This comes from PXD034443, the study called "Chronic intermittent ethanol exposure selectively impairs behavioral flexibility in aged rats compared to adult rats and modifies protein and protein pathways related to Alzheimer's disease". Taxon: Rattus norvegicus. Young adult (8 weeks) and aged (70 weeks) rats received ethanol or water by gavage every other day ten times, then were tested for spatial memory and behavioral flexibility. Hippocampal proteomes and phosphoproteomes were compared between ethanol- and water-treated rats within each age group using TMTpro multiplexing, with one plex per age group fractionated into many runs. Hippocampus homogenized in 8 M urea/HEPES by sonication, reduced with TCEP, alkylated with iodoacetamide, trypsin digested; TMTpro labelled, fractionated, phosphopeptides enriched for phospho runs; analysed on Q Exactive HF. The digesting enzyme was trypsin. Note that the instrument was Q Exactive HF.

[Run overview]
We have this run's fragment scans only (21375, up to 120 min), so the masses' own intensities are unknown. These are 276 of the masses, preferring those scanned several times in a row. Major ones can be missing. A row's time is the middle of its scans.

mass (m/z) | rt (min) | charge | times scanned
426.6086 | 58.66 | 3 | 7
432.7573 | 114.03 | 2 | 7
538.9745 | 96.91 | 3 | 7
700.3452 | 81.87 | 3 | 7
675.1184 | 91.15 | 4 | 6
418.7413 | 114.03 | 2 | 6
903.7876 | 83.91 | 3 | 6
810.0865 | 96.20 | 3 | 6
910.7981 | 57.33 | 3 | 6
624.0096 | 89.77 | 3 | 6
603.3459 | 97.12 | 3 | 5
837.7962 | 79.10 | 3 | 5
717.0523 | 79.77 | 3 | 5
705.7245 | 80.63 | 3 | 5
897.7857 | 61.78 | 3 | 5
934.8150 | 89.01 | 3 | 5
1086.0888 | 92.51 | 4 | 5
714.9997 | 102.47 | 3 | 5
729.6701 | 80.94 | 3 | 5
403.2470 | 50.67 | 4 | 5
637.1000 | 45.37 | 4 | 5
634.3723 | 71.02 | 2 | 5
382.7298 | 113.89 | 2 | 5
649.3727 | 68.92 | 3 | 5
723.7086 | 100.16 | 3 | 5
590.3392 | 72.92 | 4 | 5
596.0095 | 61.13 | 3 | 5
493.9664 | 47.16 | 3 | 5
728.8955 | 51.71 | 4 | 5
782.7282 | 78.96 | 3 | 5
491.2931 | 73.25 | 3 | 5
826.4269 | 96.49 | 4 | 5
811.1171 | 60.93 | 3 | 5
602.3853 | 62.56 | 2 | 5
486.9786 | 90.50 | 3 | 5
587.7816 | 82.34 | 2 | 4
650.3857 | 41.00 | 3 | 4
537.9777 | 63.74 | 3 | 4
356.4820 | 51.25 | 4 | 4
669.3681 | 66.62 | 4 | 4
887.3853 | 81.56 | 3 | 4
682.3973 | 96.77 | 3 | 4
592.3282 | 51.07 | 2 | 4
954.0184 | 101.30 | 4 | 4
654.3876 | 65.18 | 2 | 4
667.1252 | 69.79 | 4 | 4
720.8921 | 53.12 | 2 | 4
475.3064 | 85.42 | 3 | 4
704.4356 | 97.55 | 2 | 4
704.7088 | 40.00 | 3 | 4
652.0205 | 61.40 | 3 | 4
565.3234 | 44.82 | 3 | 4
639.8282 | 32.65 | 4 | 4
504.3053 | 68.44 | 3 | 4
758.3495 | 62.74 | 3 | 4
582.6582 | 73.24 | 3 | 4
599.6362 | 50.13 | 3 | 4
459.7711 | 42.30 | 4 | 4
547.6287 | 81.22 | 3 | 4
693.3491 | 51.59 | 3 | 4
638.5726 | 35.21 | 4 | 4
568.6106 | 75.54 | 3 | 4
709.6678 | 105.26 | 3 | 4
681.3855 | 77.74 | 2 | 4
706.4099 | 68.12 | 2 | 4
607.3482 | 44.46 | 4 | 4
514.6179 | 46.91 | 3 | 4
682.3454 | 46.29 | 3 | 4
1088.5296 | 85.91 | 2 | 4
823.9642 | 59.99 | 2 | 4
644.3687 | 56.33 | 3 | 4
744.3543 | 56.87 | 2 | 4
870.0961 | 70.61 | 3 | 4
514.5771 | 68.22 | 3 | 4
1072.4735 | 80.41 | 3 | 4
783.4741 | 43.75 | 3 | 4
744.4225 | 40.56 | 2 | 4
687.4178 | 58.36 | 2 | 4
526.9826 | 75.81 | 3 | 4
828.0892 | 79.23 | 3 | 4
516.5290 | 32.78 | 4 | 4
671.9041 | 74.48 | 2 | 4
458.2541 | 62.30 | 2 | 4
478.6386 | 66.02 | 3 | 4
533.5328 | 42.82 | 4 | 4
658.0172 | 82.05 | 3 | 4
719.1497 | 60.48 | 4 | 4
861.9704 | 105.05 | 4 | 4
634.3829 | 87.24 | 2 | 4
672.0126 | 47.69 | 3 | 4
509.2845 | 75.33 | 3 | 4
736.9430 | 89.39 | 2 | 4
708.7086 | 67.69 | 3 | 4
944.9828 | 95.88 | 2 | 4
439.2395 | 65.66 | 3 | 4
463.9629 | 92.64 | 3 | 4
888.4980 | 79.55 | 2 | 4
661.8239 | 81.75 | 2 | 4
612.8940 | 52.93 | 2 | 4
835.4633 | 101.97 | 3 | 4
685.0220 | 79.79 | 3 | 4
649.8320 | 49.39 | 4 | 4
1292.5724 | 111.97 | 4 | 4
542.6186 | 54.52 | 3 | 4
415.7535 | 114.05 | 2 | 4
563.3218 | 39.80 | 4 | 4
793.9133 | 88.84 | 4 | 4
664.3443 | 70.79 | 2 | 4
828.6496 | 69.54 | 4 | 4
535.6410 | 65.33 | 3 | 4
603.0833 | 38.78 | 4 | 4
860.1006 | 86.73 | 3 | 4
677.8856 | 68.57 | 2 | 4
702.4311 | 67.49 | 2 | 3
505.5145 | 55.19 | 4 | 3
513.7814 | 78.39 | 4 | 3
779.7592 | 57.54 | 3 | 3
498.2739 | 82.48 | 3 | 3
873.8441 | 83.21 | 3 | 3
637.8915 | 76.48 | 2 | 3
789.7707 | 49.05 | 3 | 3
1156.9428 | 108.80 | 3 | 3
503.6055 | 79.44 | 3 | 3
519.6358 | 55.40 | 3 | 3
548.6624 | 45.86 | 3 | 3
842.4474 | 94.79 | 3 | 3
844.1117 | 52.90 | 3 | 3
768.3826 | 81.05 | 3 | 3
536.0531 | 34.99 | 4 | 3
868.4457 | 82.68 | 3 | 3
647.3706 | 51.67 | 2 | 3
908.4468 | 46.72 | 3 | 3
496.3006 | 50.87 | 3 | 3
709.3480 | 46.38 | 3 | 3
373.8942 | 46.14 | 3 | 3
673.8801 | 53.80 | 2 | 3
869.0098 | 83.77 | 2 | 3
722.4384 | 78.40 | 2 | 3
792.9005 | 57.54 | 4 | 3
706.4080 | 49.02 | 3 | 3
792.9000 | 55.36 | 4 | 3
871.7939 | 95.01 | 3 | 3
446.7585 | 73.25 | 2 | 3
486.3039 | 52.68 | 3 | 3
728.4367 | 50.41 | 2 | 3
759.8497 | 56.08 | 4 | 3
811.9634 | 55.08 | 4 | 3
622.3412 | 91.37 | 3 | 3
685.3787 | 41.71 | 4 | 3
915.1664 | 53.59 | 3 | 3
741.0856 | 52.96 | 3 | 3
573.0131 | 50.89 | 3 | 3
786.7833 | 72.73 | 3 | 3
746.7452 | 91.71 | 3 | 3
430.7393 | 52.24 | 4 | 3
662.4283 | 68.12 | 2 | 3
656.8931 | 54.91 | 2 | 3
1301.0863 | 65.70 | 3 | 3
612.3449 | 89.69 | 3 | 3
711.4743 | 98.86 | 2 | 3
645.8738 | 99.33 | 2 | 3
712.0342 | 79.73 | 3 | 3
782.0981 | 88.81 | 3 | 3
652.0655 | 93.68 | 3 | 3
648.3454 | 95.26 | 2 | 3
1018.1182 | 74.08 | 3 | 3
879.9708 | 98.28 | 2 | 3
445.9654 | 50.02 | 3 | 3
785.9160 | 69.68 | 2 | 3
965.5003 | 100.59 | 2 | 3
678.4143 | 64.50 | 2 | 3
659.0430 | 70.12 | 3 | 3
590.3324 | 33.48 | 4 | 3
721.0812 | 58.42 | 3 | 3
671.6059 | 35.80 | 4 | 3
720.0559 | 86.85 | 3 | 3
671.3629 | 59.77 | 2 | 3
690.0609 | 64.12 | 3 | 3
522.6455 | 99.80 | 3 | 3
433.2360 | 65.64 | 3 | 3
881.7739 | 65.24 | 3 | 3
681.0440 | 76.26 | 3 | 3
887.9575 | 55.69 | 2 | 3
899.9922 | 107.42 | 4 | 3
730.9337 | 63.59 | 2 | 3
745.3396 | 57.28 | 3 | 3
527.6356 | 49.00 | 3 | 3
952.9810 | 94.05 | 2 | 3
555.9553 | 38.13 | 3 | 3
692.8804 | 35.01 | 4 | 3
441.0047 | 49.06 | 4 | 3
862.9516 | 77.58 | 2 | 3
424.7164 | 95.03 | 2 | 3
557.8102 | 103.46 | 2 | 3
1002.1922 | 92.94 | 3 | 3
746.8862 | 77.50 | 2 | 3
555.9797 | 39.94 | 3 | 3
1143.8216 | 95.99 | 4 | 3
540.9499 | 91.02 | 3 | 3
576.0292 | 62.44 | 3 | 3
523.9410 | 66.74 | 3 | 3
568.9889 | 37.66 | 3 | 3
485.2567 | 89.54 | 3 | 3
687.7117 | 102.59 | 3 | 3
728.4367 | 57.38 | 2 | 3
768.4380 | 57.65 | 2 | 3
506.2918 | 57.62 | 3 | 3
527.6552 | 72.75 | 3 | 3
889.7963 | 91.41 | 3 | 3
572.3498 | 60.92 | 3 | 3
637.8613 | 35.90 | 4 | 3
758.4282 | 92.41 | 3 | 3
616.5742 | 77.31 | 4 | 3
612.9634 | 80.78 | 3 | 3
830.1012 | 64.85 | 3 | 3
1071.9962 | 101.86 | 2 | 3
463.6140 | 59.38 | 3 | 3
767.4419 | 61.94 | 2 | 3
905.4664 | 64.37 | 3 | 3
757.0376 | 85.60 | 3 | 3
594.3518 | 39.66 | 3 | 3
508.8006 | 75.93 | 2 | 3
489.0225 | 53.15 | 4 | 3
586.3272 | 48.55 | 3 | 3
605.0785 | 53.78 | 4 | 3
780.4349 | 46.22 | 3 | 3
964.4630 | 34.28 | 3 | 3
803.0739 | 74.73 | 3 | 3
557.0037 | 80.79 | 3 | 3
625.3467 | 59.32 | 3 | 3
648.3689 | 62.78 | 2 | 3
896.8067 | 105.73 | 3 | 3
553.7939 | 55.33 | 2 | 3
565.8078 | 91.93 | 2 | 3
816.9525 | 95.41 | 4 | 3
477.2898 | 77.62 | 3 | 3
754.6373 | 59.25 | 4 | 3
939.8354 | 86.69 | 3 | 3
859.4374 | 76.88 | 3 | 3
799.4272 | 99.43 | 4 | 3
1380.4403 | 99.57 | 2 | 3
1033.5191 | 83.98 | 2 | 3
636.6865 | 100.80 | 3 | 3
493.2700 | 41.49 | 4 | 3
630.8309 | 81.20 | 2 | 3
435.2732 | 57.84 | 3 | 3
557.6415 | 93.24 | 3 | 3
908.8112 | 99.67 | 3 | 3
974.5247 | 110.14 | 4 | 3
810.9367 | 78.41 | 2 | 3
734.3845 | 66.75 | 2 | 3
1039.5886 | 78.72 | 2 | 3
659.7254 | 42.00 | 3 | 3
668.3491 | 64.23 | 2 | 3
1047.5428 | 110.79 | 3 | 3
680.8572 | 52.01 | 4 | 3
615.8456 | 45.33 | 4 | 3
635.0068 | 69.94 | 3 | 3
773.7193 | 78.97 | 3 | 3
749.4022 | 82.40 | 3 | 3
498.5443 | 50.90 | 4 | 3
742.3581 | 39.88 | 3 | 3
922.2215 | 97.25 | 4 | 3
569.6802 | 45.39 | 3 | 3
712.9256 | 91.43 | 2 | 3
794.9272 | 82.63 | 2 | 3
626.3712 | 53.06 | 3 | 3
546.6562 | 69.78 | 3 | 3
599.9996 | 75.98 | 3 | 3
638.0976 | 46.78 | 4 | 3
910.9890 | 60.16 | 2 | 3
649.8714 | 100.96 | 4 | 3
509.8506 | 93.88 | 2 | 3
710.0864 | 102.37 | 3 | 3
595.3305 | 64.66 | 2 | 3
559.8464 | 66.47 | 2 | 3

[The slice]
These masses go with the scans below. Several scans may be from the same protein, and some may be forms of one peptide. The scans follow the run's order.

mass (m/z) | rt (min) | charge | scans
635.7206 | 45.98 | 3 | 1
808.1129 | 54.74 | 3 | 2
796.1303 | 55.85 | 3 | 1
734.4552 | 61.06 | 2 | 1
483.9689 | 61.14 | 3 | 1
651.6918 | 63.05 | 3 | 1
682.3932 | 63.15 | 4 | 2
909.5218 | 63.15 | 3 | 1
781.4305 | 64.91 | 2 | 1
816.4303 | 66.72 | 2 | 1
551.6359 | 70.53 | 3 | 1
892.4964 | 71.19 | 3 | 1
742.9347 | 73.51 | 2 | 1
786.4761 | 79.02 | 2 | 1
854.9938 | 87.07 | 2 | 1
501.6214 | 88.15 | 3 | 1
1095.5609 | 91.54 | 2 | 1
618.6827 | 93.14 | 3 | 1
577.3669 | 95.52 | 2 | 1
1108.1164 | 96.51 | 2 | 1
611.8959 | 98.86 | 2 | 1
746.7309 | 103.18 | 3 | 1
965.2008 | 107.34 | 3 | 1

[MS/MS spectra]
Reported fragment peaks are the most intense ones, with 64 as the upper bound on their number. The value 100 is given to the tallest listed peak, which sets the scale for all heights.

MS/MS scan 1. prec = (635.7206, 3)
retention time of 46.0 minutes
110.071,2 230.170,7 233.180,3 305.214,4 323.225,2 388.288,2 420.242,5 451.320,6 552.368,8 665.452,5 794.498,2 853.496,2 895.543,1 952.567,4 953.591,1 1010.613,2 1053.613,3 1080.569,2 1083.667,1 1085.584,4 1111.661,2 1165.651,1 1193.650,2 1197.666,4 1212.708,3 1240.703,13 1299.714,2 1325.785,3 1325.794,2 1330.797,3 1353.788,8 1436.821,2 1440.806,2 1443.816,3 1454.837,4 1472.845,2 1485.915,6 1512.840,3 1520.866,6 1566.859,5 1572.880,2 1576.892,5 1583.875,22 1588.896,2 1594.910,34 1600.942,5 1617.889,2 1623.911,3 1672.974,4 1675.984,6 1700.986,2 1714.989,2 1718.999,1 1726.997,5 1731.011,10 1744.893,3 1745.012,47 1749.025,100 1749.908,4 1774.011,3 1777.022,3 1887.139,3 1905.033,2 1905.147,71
Identified fragments: tag ion = 305.214 | b1 = 420.242 | y1 = 451.320 | y2 = 552.368 | y3 = 665.452 | y4 = 794.498 | y5 = 895.543 | y6 = 952.567 | b3 = 953.591 | b4 = 1010.613 | y7 = 1053.613 | a5 = 1083.667 | b5 = 1111.661 | a6 = 1212.708 | b6 = 1240.703 | a7 = 1325.794 | b7 = 1353.788 | b8-H2O = 1436.821 | b8 = 1454.837 | y8 = 1485.915 | parent = 1905.147
Best hit: (tmtpro)-DK(tmtpro)TGTEITK(tmtpro) (secure, 99%)
From: Phosphoinositide phospholipase C (Plcl2, F1M324)

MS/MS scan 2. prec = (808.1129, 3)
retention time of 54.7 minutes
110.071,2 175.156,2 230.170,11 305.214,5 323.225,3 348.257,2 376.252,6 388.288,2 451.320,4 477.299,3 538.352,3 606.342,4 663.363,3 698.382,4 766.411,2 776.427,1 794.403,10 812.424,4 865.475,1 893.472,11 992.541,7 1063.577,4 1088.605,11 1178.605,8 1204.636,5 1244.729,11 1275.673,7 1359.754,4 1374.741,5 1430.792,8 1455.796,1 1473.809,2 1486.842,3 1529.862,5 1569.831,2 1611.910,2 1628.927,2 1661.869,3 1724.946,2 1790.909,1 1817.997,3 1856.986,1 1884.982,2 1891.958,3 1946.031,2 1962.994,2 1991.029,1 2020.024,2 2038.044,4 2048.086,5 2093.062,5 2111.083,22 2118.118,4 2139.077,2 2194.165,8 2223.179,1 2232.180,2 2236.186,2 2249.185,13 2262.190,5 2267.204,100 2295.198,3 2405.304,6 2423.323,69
Identified fragments: tag ion = 305.214 | a1 = 348.257 | b1 = 376.252 | y1 = 451.320 | b2 = 477.299 | y2 = 538.352 | b3 = 606.342 | b4 = 663.363 | y3 = 698.382 | a5 = 766.411 | b5 = 794.403 | y4 = 812.424 | a6 = 865.475 | b6 = 893.472 | b7 = 992.541 | b8 = 1063.577 | b9 = 1178.605 | y5 = 1244.729 | y6 = 1359.754 | y7 = 1430.792 | y8 = 1529.862 | y9-NH3 = 1611.910 | y9 = 1628.927 | b11 = 1724.946 | a12 = 1856.986 | b12 = 1884.982 | y12 = 1946.031
Best hit: (tmtpro)-ATEGMVVADK(tmtpro)NC(cam)SK(tmtpro) (secure, 99%)
From: Proteasome subunit beta type-7 (Psmb7, Q9JHW0)

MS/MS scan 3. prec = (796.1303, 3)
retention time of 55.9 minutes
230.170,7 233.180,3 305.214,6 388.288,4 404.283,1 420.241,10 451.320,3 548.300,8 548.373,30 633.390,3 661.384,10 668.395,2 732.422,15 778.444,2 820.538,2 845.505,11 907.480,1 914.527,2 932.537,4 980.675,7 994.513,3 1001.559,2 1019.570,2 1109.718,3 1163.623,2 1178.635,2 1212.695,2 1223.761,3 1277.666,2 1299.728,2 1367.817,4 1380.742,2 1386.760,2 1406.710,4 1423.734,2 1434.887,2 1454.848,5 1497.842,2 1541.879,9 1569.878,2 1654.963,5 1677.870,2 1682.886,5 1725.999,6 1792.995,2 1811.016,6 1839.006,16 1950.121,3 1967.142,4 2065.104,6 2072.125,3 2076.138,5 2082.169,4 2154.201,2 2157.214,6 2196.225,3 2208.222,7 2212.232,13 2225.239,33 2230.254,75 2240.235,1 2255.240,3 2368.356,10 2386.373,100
Identified fragments: tag ion = 305.214 | b1 = 420.241 | y1 = 451.320 | b2 = 548.300 | y2 = 548.373 | a3 = 633.390 | b3 = 661.384 | b4 = 732.422 | b5 = 845.505 | b6-H2O = 914.527 | b6 = 932.537 | y3 = 980.675 | b7-H2O = 1001.559 | b7 = 1019.570 | y4 = 1109.718 | b9 = 1163.623 | y5 = 1223.761 | b10 = 1277.666 | y7 = 1367.817 | b11 = 1406.710 | y8 = 1454.848 | y9 = 1541.879 | y10 = 1654.963 | y11 = 1725.999 | a12 = 1811.016 | b12 = 1839.006 | y13-NH3 = 1950.121 | y13 = 1967.142 | parent = 2386.373
Best hit: (tmtpro)-DQLALSSGSNEK(tmtpro)PK(tmtpro) (secure, 99%)
From: Kinase non-catalytic C-lobe domain-containing protein 1 (Kndc1, D4A8Q2)

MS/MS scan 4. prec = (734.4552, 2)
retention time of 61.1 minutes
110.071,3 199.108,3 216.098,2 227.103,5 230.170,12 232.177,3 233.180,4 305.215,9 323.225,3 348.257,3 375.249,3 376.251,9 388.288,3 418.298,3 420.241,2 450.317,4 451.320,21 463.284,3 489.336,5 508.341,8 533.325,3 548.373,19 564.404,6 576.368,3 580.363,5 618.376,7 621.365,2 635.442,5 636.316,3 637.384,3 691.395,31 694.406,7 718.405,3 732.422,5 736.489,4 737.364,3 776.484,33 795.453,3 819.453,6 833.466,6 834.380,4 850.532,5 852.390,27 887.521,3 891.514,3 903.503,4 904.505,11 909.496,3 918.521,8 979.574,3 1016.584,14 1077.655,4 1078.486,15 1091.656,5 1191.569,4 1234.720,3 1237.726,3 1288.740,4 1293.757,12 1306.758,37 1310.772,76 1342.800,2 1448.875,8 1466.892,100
Identified fragments: tag ion = 305.215 | a1 = 348.257 | b1 = 376.251 | y1 = 451.320 | b2 = 489.336 | y2 = 564.404 | b3 = 618.376 | y3 = 635.442 | b4 = 732.422 | y4 = 736.489 | b5 = 833.466 | y5 = 850.532 | b6 = 904.505 | y6 = 979.574
Best hit: (tmtpro)-ALENTAIK(tmtpro) (probable, 90%)
From: Tripeptidyl-peptidase 2 (Tpp2, Q64560)

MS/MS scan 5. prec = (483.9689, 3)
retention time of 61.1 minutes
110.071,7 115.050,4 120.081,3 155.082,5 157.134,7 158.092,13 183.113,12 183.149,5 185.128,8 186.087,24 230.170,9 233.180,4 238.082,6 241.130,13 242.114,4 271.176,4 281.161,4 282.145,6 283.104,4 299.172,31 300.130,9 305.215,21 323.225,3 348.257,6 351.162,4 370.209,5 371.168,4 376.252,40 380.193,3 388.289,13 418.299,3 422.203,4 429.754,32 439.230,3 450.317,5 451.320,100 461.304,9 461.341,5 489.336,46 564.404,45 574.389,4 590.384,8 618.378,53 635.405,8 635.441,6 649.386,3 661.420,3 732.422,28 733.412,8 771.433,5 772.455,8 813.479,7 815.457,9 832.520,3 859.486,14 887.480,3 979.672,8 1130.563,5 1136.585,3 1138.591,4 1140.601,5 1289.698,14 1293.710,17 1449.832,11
Relative to scan 4, the neutral mass is about 18.01 Da lighter. Recurring here: scan 4's b1, b2, b3, b4, y1, y2 and y3. Shifted by that mass: scan 4's b5 to 815.457, y5 to 832.520.
Identified fragments: int(T(-h2o)A) = 155.082 | int(AI-CO) = 157.134 | int(AI) = 185.128 | tag ion = 305.215 | a1 = 348.257 | b1 = 376.252 | y1 = 451.320 | a2 = 461.341 | b2 = 489.336 | y2 = 564.404 | a3 = 590.384 | b3 = 618.378 | y3 = 635.441 | b4 = 732.422 | b5 = 815.457 | y5 = 832.520
Best hit: (tmtpro)-ALENT(-h2o)AIK(tmtpro) (probable, 90%)
From: Tripeptidyl-peptidase 2 (Tpp2, Q64560)

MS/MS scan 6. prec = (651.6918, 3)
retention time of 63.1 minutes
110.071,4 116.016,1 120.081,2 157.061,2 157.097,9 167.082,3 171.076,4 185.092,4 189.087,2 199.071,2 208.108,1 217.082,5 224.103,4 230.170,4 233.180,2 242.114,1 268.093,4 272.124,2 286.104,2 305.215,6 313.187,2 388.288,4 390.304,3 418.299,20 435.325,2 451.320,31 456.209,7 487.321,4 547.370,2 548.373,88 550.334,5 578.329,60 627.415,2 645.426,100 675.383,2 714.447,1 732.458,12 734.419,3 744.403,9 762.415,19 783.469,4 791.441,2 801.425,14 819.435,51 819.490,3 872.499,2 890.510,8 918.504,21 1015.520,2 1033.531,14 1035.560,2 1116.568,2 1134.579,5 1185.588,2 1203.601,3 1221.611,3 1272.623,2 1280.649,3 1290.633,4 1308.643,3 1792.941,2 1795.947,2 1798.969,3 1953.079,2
Identified fragments: int(GV) = 157.097 | int(PS-H2O) = 167.082 | int(TS-H2O) = 171.076 | int(PS) = 185.092 | int(TS) = 189.087 | int(DT-H2O) = 199.071 | int(DT) = 217.082 | int(PSG-H2O) = 224.103 | int(PSG) = 242.114 | int(GVD) = 272.124 | tag ion = 305.215 | a1 = 390.304 | b1 = 418.299 | y1 = 451.320 | int(PSGVD) = 456.209 | y2 = 548.373 | a2 = 550.334 | b2 = 578.329 | y3-H2O = 627.415 | y3 = 645.426 | b3 = 675.383 | y4-H2O = 714.447 | y4 = 732.458 | a4 = 734.419 | b4-H2O = 744.403 | b4 = 762.415 | a5 = 791.441 | b5-H2O = 801.425 | b5 = 819.435 | y5 = 819.490 | a6 = 890.510 | b6 = 918.504 | b7-H2O = 1015.520 | b7 = 1033.531 | y7 = 1035.560 | b8-H2O = 1116.568 | b8 = 1134.579 | b9-H2O = 1203.601 | b9 = 1221.611 | a10 = 1280.649 | b10-H2O = 1290.633 | b10 = 1308.643
Best hit: (tmtpro)-LC(cam)PSGVDTSSPPK(tmtpro) (secure, 99%)
From: Kinase non-catalytic C-lobe domain-containing protein 1 (Kndc1, D4A8Q2)

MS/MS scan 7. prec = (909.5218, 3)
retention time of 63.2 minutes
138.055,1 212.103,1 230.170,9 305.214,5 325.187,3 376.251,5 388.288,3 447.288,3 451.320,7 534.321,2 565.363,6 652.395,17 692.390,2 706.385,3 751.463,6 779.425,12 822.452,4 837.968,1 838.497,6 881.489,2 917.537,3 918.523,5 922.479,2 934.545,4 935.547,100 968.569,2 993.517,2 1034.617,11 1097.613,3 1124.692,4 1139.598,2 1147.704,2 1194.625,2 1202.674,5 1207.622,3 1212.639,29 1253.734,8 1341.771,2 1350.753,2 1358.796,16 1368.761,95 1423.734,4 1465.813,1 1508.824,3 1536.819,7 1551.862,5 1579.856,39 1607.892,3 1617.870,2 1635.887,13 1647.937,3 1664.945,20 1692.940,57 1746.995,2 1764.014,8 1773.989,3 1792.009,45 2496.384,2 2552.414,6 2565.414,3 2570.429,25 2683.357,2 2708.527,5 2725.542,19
Identified fragments: int(PN) = 212.103 | tag ion = 305.214 | int(PNL) = 325.187 | b1 = 376.251 | b2 = 447.288 | y1 = 451.320 | b3 = 534.321 | y2 = 565.363 | y3 = 652.395 | b5 = 692.390 | y4 = 751.463 | b11-H2O++ = 837.968 | y5 = 838.497 | y6-H2O = 917.537 | y6-NH3 = 918.523 | y6 = 935.547 | y7 = 1034.617 | b6 = 1124.692 | y8 = 1147.704 | b7 = 1253.734 | y10-NH3 = 1341.771 | b8-H2O = 1350.753 | y10 = 1358.796 | b8 = 1368.761 | b9 = 1465.813 | a10 = 1551.862 | b10 = 1579.856 | a11 = 1664.945 | b11 = 1692.940 | a12 = 1764.014 | b12-H2O = 1773.989 | b12 = 1792.009
Best hit: (tmtpro)-AASGTK(tmtpro)EDPNLVPSVSNK(tmtpro) (secure, 99%)
From: Cytochrome c oxidase subunit 5B, mitochondrial (Cox5b, P12075)

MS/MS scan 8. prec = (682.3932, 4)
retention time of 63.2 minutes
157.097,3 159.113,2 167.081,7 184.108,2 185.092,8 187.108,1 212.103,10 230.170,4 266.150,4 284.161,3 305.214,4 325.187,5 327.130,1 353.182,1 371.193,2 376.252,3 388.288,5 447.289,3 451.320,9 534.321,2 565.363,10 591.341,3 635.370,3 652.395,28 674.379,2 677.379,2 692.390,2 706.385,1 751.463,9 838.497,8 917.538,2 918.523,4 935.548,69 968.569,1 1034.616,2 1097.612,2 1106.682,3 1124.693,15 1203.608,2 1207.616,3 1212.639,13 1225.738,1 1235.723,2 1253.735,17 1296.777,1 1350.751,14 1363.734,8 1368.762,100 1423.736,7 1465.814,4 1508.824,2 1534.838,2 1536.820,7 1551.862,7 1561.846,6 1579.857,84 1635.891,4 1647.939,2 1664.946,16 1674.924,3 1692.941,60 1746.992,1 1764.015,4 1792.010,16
The same neutral mass as scan 7, in a different charge state and at about the same time. Shared peaks include that scan's b12, y1, y2, y3, y4, y5, y6 and y7.
Identified fragments: int(PS-CO) = 157.097 | int(SV-CO) = 159.113 | int(PS-H2O) = 167.081 | int(PN-CO) = 184.108 | int(PS) = 185.092 | int(SV) = 187.108 | int(PN) = 212.103 | int(VPS-H2O) = 266.150 | int(VPS) = 284.161 | tag ion = 305.214 | int(PNL) = 325.187 | int(DPN) = 327.130 | int(PSVS) = 371.193 | b1 = 376.252 | b2 = 447.289 | y1 = 451.320 | b3 = 534.321 | y2 = 565.363 | b4 = 591.341 | y3-NH3 = 635.370 | y3 = 652.395 | b5-H2O = 674.379 | int(K(tmtpro)ED) = 677.379 | b5 = 692.390 | y4 = 751.463 | y5 = 838.497 | y6-H2O = 917.538 | y6-NH3 = 918.523 | y6 = 935.548 | y7 = 1034.616 | b6-H2O = 1106.682 | b6 = 1124.693 | a7 = 1225.738 | b7-H2O = 1235.723 | b7 = 1253.735 | b8-H2O = 1350.751 | b8 = 1368.762 | b9 = 1465.814 | a10 = 1551.862 | b10-H2O = 1561.846 | b10 = 1579.857 | a11 = 1664.946 | b11-H2O = 1674.924 | b11 = 1692.941 | a12 = 1764.015 | b12 = 1792.010
Best hit: (tmtpro)-AASGTK(tmtpro)EDPNLVPSVSNK(tmtpro) (secure, 99%)
From: Cytochrome c oxidase subunit 5B, mitochondrial (Cox5b, P12075)

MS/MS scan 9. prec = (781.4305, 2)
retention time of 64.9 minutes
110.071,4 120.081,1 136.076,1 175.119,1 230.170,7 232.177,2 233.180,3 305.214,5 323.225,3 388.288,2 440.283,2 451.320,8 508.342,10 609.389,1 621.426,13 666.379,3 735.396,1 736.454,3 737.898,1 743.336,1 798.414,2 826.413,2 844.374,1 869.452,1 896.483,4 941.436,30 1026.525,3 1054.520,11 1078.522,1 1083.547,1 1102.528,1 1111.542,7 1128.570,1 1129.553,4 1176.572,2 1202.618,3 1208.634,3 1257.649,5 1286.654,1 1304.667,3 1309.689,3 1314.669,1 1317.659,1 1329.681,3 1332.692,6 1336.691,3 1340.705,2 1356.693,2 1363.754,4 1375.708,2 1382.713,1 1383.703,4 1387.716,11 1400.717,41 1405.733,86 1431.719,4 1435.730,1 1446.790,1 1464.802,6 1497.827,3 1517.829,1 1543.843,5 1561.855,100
Identified fragments: Imm-Y = 136.076 | tag ion = 305.214 | y1 = 451.320 | y2 = 508.342 | y3 = 621.426 | b3 = 666.379 | y4 = 736.454 | a4 = 798.414 | b4 = 826.413 | y5 = 896.483 | b5 = 941.436 | a6 = 1026.525 | b6 = 1054.520 | a7 = 1083.547 | b7 = 1111.542 | parent = 1561.855
Best hit: (tmtpro)-PTYC(cam)DLGK(tmtpro) (secure, 98%)
From: Non-selective voltage-gated ion channel VDAC3 (Vdac3, Q9R1Z0)

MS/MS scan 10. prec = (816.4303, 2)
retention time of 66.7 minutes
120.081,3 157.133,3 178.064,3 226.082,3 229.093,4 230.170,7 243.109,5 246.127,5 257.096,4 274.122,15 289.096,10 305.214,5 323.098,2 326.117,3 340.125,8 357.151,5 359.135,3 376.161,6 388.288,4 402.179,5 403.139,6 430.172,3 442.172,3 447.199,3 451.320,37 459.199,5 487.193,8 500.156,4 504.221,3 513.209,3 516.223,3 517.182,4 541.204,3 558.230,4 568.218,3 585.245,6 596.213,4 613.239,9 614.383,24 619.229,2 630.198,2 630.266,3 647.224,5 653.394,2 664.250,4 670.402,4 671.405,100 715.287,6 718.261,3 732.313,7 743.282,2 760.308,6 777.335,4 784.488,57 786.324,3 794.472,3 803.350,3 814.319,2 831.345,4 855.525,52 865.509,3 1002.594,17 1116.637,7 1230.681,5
Identified fragments: Imm-F = 120.081 | int(NN) = 229.093 | int(QN) = 243.109 | a2 = 246.127 | b2 = 274.122 | int(C(cam)Q) = 289.096 | tag ion = 305.214 | int(QNN) = 357.151 | int(NNF) = 376.161 | b3 = 402.179 | int(C(cam)QN) = 403.139 | int(NNFA) = 447.199 | y1 = 451.320 | int(QNNF) = 504.221 | b4 = 516.223 | int(C(cam)QNN) = 517.182 | b5-NH3 = 613.239 | y2 = 614.383 | b5 = 630.266 | y3-H2O = 653.394 | y3 = 671.405 | b6-NH3 = 760.308 | b6 = 777.335 | y4 = 784.488 | b7-NH3 = 831.345 | y5 = 855.525 | y6 = 1002.594 | y7 = 1116.637 | y8 = 1230.681
Best hit: LC(cam)QNNFALGYK(tmtpro) (secure, 99%)
From: Non-selective voltage-gated ion channel VDAC3 (Vdac3, Q9R1Z0)

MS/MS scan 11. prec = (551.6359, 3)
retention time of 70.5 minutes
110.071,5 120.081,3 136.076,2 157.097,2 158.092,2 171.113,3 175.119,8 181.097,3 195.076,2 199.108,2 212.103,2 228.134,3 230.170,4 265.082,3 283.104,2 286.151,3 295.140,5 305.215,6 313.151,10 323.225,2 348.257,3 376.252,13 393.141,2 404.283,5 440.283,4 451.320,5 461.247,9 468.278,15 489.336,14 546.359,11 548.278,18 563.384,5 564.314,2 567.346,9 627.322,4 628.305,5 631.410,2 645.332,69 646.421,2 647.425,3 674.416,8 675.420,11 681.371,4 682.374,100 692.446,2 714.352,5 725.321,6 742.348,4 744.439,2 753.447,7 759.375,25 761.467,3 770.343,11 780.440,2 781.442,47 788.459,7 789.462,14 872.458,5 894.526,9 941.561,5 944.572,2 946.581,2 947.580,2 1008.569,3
Identified fragments: Imm-Y = 136.076 | y1-NH3 = 158.092 | y1 = 175.119 | int(NP) = 212.103 | int(LN) = 228.134 | y2-NH3 = 286.151 | tag ion = 305.215 | a1 = 440.283 | y4 = 461.247 | b1 = 468.278 | y5 = 548.278 | b2 = 567.346 | y6-H2O = 627.322 | y6-NH3 = 628.305 | y6 = 645.332 | b3 = 682.374 | y7-NH3 = 742.348 | a4 = 753.447 | y7 = 759.375 | b4 = 781.442 | y8 = 872.458 | b5 = 894.526 | b6 = 1008.569
Best hit: (tmtpro)-YVDVLNPSGTQR (secure, 99%)
From: Protein transport protein sec16 (Sec16a, A0A8I5ZTA3)

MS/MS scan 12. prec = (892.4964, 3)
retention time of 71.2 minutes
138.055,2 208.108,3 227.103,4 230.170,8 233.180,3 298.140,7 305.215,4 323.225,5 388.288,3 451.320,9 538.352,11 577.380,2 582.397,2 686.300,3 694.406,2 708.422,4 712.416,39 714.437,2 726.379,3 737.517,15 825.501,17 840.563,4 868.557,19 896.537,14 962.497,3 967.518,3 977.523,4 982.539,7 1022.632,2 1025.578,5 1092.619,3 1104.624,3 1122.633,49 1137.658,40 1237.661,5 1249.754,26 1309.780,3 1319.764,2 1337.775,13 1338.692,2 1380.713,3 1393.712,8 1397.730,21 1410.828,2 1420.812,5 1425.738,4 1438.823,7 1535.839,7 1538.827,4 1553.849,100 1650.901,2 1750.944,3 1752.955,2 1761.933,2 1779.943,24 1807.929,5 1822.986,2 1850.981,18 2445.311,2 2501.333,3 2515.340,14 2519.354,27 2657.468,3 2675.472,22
Identified fragments: int(PE) = 227.103 | int(PEA) = 298.140 | tag ion = 305.215 | y1 = 451.320 | y2 = 538.352 | y4-H2O = 694.406 | y4 = 712.416 | b1 = 737.517 | y5 = 825.501 | a2 = 840.563 | b2 = 868.557 | y6 = 896.537 | b13++ = 982.539 | b4 = 1022.632 | y7 = 1025.578 | y8-H2O = 1104.624 | y8 = 1122.633 | b5 = 1137.658 | y9 = 1237.661 | a7 = 1309.780 | b7-H2O = 1319.764 | b7 = 1337.775 | a8 = 1410.828 | b8-H2O = 1420.812 | y11 = 1425.738 | b8 = 1438.823 | b9-H2O = 1535.839 | y12 = 1538.827 | b9 = 1553.849 | b10 = 1650.901 | b11-H2O = 1761.933 | b11 = 1779.943 | y15 = 1807.929 | a12 = 1822.986 | b12 = 1850.981 | parent = 2675.472
Best hit: (tmtpro)-K(tmtpro)MPGDLSTDPEALSSSK(tmtpro) (secure, 99%)
From: Kinase non-catalytic C-lobe domain-containing protein 1 (Kndc1, D4A8Q2)

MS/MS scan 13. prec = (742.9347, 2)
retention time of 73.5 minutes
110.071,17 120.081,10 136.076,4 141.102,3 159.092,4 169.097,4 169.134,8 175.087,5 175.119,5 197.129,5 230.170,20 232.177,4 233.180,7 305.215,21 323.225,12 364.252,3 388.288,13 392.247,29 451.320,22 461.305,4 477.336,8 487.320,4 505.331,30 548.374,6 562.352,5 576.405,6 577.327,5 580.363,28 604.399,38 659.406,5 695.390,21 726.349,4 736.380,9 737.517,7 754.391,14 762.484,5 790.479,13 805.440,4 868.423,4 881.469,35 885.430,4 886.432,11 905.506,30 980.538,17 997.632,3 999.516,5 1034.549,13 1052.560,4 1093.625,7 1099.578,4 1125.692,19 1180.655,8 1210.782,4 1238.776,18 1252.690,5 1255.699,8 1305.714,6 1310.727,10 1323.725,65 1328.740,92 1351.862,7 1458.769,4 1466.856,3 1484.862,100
Identified fragments: Imm-W = 159.092 | tag ion = 305.215 | a1 = 364.252 | b1 = 392.247 | y1 = 451.320 | a2 = 477.336 | b2-H2O = 487.320 | b2 = 505.331 | y2-H2O = 562.352 | a3 = 576.405 | y2 = 580.363 | b3 = 604.399 | y3 = 695.390 | a4 = 762.484 | b4 = 790.479 | y4 = 881.469 | b5 = 905.506 | y5 = 980.538 | b6 = 1034.549 | y6 = 1093.625 | parent = 1484.862
Best hit: (tmtpro)-SIVWDEK(tmtpro) (secure, 99%)
From: Protein transport protein sec16 (Sec16a, A0A8I5ZTA3)

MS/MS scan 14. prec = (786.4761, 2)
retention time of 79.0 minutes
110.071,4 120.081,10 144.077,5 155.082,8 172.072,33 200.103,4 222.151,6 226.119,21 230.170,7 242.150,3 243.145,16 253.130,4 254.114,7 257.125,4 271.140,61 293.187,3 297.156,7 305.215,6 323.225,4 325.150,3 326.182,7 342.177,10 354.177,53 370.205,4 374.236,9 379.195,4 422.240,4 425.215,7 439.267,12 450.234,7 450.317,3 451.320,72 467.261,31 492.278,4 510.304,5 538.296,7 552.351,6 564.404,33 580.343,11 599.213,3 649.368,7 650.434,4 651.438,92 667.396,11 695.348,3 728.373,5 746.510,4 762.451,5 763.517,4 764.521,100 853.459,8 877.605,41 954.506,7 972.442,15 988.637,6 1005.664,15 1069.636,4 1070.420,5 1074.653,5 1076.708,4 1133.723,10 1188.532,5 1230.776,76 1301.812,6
Identified fragments: a2 = 144.077 | int(PG) = 155.082 | b2 = 172.072 | int(AQ) = 200.103 | int(APG) = 226.119 | int(QI) = 242.150 | a3 = 243.145 | b3-H2O = 253.130 | b3-NH3 = 254.114 | int(GAQ) = 257.125 | b3 = 271.140 | int(APGA) = 297.156 | tag ion = 305.215 | b4-NH3 = 325.150 | b4 = 342.177 | int(PGAQ) = 354.177 | y1 = 451.320 | int(PGAQI) = 467.261 | y2 = 564.404 | int(PGAQIL) = 580.343 | y3 = 651.438 | b8 = 695.348 | y4-H2O = 746.510 | y4 = 764.521 | y5 = 877.605 | y6-NH3 = 988.637 | y6 = 1005.664 | y7 = 1076.708 | y8 = 1133.723 | y9 = 1230.776 | y10 = 1301.812
Best hit: NGVAPGAQILSIK(tmtpro) (secure, 99%)
From: Tripeptidyl-peptidase 2 (Tpp2, Q64560)

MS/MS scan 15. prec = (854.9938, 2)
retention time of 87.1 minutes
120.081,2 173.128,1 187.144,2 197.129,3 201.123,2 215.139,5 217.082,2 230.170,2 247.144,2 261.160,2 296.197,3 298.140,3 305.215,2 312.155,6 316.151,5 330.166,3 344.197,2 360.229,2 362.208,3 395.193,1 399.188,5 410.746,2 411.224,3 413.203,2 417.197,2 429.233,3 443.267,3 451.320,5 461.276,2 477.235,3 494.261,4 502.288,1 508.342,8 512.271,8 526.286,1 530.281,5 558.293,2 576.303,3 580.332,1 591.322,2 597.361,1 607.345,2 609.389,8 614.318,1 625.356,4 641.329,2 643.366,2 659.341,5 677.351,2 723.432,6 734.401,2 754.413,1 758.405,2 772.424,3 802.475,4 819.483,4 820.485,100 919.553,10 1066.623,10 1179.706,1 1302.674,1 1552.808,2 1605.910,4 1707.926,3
Identified fragments: Imm-F = 120.081 | int(TV-CO) = 173.128 | a2 = 187.144 | b2-H2O = 197.129 | int(TV) = 201.123 | b2 = 215.139 | int(DT) = 217.082 | int(FV) = 247.144 | int(IF) = 261.160 | b3-H2O = 296.197 | int(TVD-H2O) = 298.140 | tag ion = 305.215 | int(DTI-H2O) = 312.155 | int(TVD) = 316.151 | int(DTI) = 330.166 | int(FVP) = 344.197 | int(IFV) = 360.229 | int(TIF) = 362.208 | b4-H2O = 411.224 | int(TVDT) = 417.197 | b4 = 429.233 | y1 = 451.320 | int(TIFV) = 461.276 | int(DTIF) = 477.235 | a5 = 502.288 | y2 = 508.342 | b5-H2O = 512.271 | b5 = 530.281 | y3 = 609.389 | b6-H2O = 625.356 | b6 = 643.366 | y4 = 723.432 | b7-H2O = 772.424 | y5-H2O = 802.475 | y5 = 820.485 | y6 = 919.553 | y7 = 1066.623 | y8 = 1179.706
Best hit: LTVDTIFVPNTGK(tmtpro) (secure, 98%)
From: Non-selective voltage-gated ion channel VDAC3 (Vdac3, Q9R1Z0)

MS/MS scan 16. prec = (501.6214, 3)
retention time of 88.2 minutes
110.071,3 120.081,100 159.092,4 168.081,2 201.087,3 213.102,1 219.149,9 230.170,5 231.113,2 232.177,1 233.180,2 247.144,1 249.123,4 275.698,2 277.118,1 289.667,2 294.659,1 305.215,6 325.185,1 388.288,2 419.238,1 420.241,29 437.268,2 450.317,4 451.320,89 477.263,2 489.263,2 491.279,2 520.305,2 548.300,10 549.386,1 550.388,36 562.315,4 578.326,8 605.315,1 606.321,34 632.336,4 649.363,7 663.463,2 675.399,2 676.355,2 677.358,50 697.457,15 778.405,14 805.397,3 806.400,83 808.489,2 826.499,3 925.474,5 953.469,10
Identified fragments: Imm-F = 120.081 | Imm-W = 159.092 | int(AE) = 201.087 | int(FV-CO) = 219.149 | int(FV) = 247.144 | int(EF-CO) = 249.123 | y2++ = 275.698 | int(EF) = 277.118 | tag ion = 305.215 | b1 = 420.241 | y1 = 451.320 | y2 = 550.388 | a2 = 578.326 | b2 = 606.321 | a3 = 649.363 | b3 = 677.358 | y3 = 697.457 | a4 = 778.405 | b4 = 806.400 | y4-H2O = 808.489 | y4 = 826.499 | a5 = 925.474 | b5 = 953.469
Best hit: (tmtpro)-DWAEFVK(tmtpro) (secure, 99%)
From: Dynein axonemal light chain 1 (Dnal1, A0A096MJZ0)

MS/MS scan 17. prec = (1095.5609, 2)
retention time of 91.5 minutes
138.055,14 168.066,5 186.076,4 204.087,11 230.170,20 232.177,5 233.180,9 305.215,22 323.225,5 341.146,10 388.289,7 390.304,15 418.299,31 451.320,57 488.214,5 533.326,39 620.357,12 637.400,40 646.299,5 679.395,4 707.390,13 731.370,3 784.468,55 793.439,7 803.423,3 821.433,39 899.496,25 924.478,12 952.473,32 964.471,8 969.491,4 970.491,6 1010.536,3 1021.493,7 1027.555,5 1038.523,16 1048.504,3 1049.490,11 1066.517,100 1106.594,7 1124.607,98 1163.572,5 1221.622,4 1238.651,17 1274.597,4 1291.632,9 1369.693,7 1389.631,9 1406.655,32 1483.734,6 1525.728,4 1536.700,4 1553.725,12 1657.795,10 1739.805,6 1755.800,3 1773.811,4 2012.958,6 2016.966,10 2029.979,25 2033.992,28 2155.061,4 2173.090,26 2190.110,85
Identified fragments: tag ion = 305.215 | int(PQD) = 341.146 | a1 = 390.304 | b1 = 418.299 | y1 = 451.320 | int(PQDF) = 488.214 | b2 = 533.326 | b3 = 620.357 | y2 = 637.400 | a4 = 679.395 | b4 = 707.390 | y3 = 784.468 | a5 = 793.439 | b5-H2O = 803.423 | b5 = 821.433 | y4 = 899.496 | a6 = 924.478 | b6 = 952.473 | y5-NH3 = 1010.536 | y5 = 1027.555 | a7 = 1038.523 | b7-H2O = 1048.504 | b7-NH3 = 1049.490 | b7 = 1066.517 | y6-H2O = 1106.594 | y6 = 1124.607 | b8 = 1163.572 | y7-NH3 = 1221.622 | y7 = 1238.651 | b9-NH3 = 1274.597 | b9 = 1291.632 | y8 = 1369.693 | b10-NH3 = 1389.631 | b10 = 1406.655 | y9 = 1483.734 | a11 = 1525.728 | b11-NH3 = 1536.700 | b11 = 1553.725 | y11 = 1657.795 | b12 = 1739.805 | y12-NH3 = 1755.800 | parent = 2190.110
Best hit: (tmtpro)-IDSSNMNPQDFWK(tmtpro) (secure, 99%)
From: Phosphoinositide phospholipase C (Plcl2, F1M324)

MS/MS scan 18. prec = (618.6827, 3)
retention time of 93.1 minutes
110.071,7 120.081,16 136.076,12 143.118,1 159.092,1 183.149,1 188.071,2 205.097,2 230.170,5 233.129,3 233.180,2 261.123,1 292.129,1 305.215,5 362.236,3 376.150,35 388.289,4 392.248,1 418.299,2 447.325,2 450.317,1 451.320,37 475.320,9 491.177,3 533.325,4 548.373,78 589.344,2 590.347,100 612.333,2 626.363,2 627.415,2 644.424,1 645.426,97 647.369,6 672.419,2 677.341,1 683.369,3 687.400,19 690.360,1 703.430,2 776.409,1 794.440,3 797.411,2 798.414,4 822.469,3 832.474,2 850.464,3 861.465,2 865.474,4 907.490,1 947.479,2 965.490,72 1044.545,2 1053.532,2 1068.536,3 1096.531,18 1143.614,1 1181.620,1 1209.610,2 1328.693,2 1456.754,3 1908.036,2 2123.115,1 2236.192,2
Identified fragments: Imm-Y = 136.076 | int(PY-CO) = 233.129 | int(PY) = 261.123 | tag ion = 305.215 | b1 = 362.236 | int(DPY) = 376.150 | a2 = 447.325 | y1 = 451.320 | b2 = 475.320 | int(DPYN(deam)) = 491.177 | y2 = 548.373 | b3 = 590.347 | y3-H2O = 627.415 | y3 = 645.426 | b4 = 687.400 | y9++ = 690.360 | a5 = 822.469 | b5 = 850.464 | b6-H2O = 947.479 | b6 = 965.490 | a7 = 1068.536 | b7 = 1096.531 | a8 = 1181.620 | b8 = 1209.610
Best hit: (tmtpro)-GLDPYN(deam)MLPPK(tmtpro) (secure, 99%)
From: Cytochrome c oxidase subunit 5B, mitochondrial (Cox5b, P12075)

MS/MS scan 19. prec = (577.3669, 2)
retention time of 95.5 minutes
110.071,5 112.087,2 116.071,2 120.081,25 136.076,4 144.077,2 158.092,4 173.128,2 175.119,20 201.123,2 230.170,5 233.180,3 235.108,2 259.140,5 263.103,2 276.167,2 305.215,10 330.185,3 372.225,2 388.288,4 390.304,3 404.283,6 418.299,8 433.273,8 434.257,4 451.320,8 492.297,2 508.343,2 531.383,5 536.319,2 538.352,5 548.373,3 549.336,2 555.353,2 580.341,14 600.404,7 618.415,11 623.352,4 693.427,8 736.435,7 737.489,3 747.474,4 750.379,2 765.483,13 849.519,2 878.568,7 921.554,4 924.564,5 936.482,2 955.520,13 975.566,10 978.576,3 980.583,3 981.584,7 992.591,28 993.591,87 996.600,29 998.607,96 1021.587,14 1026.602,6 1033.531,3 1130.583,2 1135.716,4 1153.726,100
Identified fragments: Imm-R-NH3 = 112.087 | Imm-F = 120.081 | y1-NH3 = 158.092 | y1 = 175.119 | y2-NH3 = 259.140 | y2 = 276.167 | tag ion = 305.215 | y3-NH3 = 372.225 | a1 = 390.304 | b1 = 418.299 | b2 = 531.383 | y4 = 536.319 | b3-H2O = 600.404 | b3 = 618.415 | y5 = 623.352 | y6 = 736.435 | a4 = 737.489 | b4-H2O = 747.474 | b4 = 765.483 | b5 = 878.568 | parent = 1153.726
Best hit: (tmtpro)-LISFLTR (secure, 99%)
From: Sterile alpha motif domain containing 9 (Samd9, A0A0G2JVW6)

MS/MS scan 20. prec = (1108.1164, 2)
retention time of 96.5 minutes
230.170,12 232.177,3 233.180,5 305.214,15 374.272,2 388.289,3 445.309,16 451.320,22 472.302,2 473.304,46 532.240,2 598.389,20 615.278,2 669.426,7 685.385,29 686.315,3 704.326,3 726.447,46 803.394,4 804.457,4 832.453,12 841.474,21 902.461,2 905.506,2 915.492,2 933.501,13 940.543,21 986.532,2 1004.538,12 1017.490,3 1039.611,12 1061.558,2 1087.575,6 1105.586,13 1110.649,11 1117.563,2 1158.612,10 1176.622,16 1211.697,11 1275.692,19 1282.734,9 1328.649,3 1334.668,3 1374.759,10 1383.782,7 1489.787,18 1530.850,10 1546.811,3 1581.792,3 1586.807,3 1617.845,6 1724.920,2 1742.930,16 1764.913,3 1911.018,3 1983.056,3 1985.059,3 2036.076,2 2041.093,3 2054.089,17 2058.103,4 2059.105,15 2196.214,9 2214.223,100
Identified fragments: tag ion = 305.214 | a1 = 374.272 | a2 = 445.309 | y1 = 451.320 | b2 = 473.304 | int(PDFTA) = 532.240 | y2 = 598.389 | y3 = 669.426 | b4 = 685.385 | y4 = 726.447 | a5 = 804.457 | b5 = 832.453 | y5 = 841.474 | a6 = 905.506 | b6-H2O = 915.492 | b6 = 933.501 | y6 = 940.543 | b7-H2O = 986.532 | b7 = 1004.538 | y7 = 1039.611 | b8-H2O = 1087.575 | b8 = 1105.586 | y8 = 1110.649 | b9-H2O = 1158.612 | b9 = 1176.622 | y9 = 1211.697 | b10 = 1275.692 | y10 = 1282.734 | b11 = 1374.759 | y11 = 1383.782 | b12 = 1489.787 | y12 = 1530.850 | b13 = 1546.811 | b14 = 1617.845 | y14-H2O = 1724.920 | y14 = 1742.930 | b15 = 1764.913
Best hit: (tmtpro)-PAPDFTATAVVDGAFK(tmtpro) (secure, 99%)
From: Peroxiredoxin-2 (rCG_51106, A6IY45)

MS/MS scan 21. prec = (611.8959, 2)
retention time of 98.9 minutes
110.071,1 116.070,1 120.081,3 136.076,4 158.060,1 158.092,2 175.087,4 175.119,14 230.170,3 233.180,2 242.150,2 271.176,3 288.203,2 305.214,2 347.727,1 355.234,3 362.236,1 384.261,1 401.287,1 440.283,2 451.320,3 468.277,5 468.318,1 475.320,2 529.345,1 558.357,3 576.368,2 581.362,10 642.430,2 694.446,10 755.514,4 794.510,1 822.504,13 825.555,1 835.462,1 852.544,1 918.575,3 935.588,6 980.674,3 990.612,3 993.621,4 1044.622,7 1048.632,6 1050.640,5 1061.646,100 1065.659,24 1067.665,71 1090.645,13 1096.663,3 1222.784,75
Identified fragments: Imm-Y = 136.076 | y1-NH3 = 158.092 | y1 = 175.119 | y2-NH3 = 271.176 | y2 = 288.203 | tag ion = 305.214 | y3-NH3 = 384.261 | y3 = 401.287 | a1 = 440.283 | b1 = 468.277 | y4 = 529.345 | b2 = 581.362 | y5 = 642.430 | b3 = 694.446 | y6 = 755.514 | a4 = 794.510 | b4 = 822.504 | b5 = 935.588 | parent = 1222.784
Best hit: (tmtpro)-YLLQLLR (secure, 99%)
From: Kinase non-catalytic C-lobe domain-containing protein 1 (Kndc1, D4A8Q2)

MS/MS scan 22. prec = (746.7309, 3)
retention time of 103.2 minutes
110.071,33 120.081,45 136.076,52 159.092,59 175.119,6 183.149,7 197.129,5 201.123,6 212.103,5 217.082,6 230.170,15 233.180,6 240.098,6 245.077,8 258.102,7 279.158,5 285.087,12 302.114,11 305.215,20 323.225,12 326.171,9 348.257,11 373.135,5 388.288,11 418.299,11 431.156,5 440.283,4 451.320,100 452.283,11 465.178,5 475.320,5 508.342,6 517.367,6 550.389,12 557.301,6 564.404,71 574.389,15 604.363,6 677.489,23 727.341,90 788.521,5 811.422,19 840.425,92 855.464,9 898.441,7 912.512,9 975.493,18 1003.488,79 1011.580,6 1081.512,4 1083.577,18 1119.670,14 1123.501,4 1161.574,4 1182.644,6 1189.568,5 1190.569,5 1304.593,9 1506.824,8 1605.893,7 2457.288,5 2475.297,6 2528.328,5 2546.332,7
Identified fragments: Imm-F = 120.081 | Imm-Y = 136.076 | Imm-W = 159.092 | int(DE-CO) = 217.082 | int(DE) = 245.077 | int(WD) = 302.114 | tag ion = 305.215 | int(DEQ) = 373.135 | int(WDE) = 431.156 | y1 = 451.320 | b1 = 452.283 | int(YWD) = 465.178 | y2 = 564.404 | y3 = 677.489 | b3 = 727.341 | y4-NH3 = 788.521 | b4 = 840.425 | a5 = 975.493 | b5 = 1003.488 | a6 = 1161.574 | b6 = 1189.568 | b6 isotope = 1190.569 | b7 = 1304.593
Best hit: (tmtpro)-FC(cam)DLYWDEQLLK(tmtpro) (secure, 99%)
From: Kinase non-catalytic C-lobe domain-containing protein 1 (Kndc1, D4A8Q2)

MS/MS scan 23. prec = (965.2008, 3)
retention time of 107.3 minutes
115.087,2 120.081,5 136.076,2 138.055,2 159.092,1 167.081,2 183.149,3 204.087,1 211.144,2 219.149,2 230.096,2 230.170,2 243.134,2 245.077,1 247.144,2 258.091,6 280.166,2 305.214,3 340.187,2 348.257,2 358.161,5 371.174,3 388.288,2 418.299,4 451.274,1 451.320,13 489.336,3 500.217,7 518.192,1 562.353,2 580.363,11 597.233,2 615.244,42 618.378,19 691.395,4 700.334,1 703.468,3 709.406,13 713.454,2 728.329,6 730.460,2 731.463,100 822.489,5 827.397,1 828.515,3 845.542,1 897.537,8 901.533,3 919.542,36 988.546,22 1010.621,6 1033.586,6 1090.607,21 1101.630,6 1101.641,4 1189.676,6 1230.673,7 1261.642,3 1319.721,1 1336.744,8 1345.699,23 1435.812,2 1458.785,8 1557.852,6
Identified fragments: Imm-F = 120.081 | int(LP-CO) = 183.149 | int(LP) = 211.144 | int(VF-CO) = 219.149 | int(PC(cam)-CO) = 230.096 | int(EL) = 243.134 | int(ED) = 245.077 | int(VF) = 247.144 | int(PC(cam)) = 258.091 | tag ion = 305.214 | int(ELP) = 340.187 | int(LED) = 358.161 | int(LPC(cam)) = 371.174 | b1 = 418.299 | y5-H2O++ = 451.274 | y1 = 451.320 | b2 = 489.336 | int(ELPC(cam)) = 500.217 | int(C(cam)LED) = 518.192 | y2-H2O = 562.353 | y2 = 580.363 | int(PC(cam)LED) = 615.244 | b3 = 618.378 | y3-H2O = 691.395 | a4 = 703.468 | y3 = 709.406 | b4-H2O = 713.454 | int(PC(cam)LEDL) = 728.329 | b4 = 731.463 | y4 = 822.489 | b5 = 828.515 | y5-H2O = 901.533 | y5 = 919.542 | b6 = 988.546 | y6 = 1033.586 | y7 = 1090.607 | b7 = 1101.630 | y8 = 1189.676 | b8 = 1230.673 | y9-NH3 = 1319.721 | y9 = 1336.744 | b9 = 1345.699 | y10 = 1435.812 | b10 = 1458.785 | b11 = 1557.852
Best hit: (tmtpro)-LAELPC(cam)LEDLVFVGNPLEEK(tmtpro) (secure, 99%)
From: Dynein axonemal light chain 1 (Dnal1, A0A096MJZ0)

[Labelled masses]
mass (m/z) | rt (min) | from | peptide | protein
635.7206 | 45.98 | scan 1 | (tmtpro)-DK(tmtpro)TGTEITK(tmtpro) | Plcl2
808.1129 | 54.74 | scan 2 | (tmtpro)-ATEGMVVADK(tmtpro)NC(cam)SK(tmtpro) | Psmb7
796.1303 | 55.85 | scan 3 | (tmtpro)-DQLALSSGSNEK(tmtpro)PK(tmtpro) | Kndc1
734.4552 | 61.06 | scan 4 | (tmtpro)-ALENTAIK(tmtpro) | Tpp2
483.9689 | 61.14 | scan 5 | (tmtpro)-ALENT(-h2o)AIK(tmtpro) | Tpp2
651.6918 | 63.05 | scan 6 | (tmtpro)-LC(cam)PSGVDTSSPPK(tmtpro) | Kndc1
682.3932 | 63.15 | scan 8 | (tmtpro)-AASGTK(tmtpro)EDPNLVPSVSNK(tmtpro) | Cox5b
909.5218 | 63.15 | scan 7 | (tmtpro)-AASGTK(tmtpro)EDPNLVPSVSNK(tmtpro) | Cox5b
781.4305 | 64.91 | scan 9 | (tmtpro)-PTYC(cam)DLGK(tmtpro) | Vdac3
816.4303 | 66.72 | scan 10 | LC(cam)QNNFALGYK(tmtpro) | Vdac3
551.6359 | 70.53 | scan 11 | (tmtpro)-YVDVLNPSGTQR | Sec16a
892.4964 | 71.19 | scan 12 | (tmtpro)-K(tmtpro)MPGDLSTDPEALSSSK(tmtpro) | Kndc1
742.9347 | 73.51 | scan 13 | (tmtpro)-SIVWDEK(tmtpro) | Sec16a
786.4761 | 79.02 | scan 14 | NGVAPGAQILSIK(tmtpro) | Tpp2
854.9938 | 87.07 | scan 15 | LTVDTIFVPNTGK(tmtpro) | Vdac3
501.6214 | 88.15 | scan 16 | (tmtpro)-DWAEFVK(tmtpro) | Dnal1
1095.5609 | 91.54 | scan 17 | (tmtpro)-IDSSNMNPQDFWK(tmtpro) | Plcl2
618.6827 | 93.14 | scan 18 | (tmtpro)-GLDPYN(deam)MLPPK(tmtpro) | Cox5b
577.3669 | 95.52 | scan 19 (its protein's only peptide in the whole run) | (tmtpro)-LISFLTR | Samd9 (rests on one peptide)
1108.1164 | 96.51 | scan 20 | (tmtpro)-PAPDFTATAVVDGAFK(tmtpro) | Peroxiredoxin-2 (A6IY45)
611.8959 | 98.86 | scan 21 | (tmtpro)-YLLQLLR | Kndc1
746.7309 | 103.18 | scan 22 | (tmtpro)-FC(cam)DLYWDEQLLK(tmtpro) | Kndc1
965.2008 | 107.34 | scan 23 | (tmtpro)-LAELPC(cam)LEDLVFVGNPLEEK(tmtpro) | Dnal1

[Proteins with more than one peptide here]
- Scans 1 and 17: 2 peptides of Phosphoinositide phospholipase C (Plcl2, F1M324). These scans cover residues 321-329 and 683-695 of its 1128 residues.
- Scans 3, 6, 12, 21 and 22: 5 peptides of Kinase non-catalytic C-lobe domain-containing protein 1 (Kndc1, D4A8Q2). These scans cover residues 228-244, 703-716, 861-873, 929-940 and 1526-1532 of its 1742 residues.
- Scans 4, 5 and 14: 2 peptides of Tripeptidyl-peptidase 2 (Tpp2, Q64560). These scans cover residues 283-295 and 481-488 of its 1249 residues.
- Scans 7, 8 and 18: 2 peptides of Cytochrome c oxidase subunit 5B, mitochondrial (Cox5b, P12075). These scans cover residues 58-86 of its 129 residues.
- Scans 9, 10 and 15: 3 peptides of Non-selective voltage-gated ion channel VDAC3 (Vdac3, Q9R1Z0). These scans cover residues 5-12, 97-109 and 164-174 of its 283 residues.
- Scans 11 and 13: 2 peptides of Protein transport protein sec16 (Sec16a, A0A8I5ZTA3). These scans cover residues 2138-2144 and 2201-2212 of its 2366 residues.
- Scans 16 and 23: 2 peptides of Dynein axonemal light chain 1 (Dnal1, A0A096MJZ0). These scans cover residues 129-155 of its 190 residues.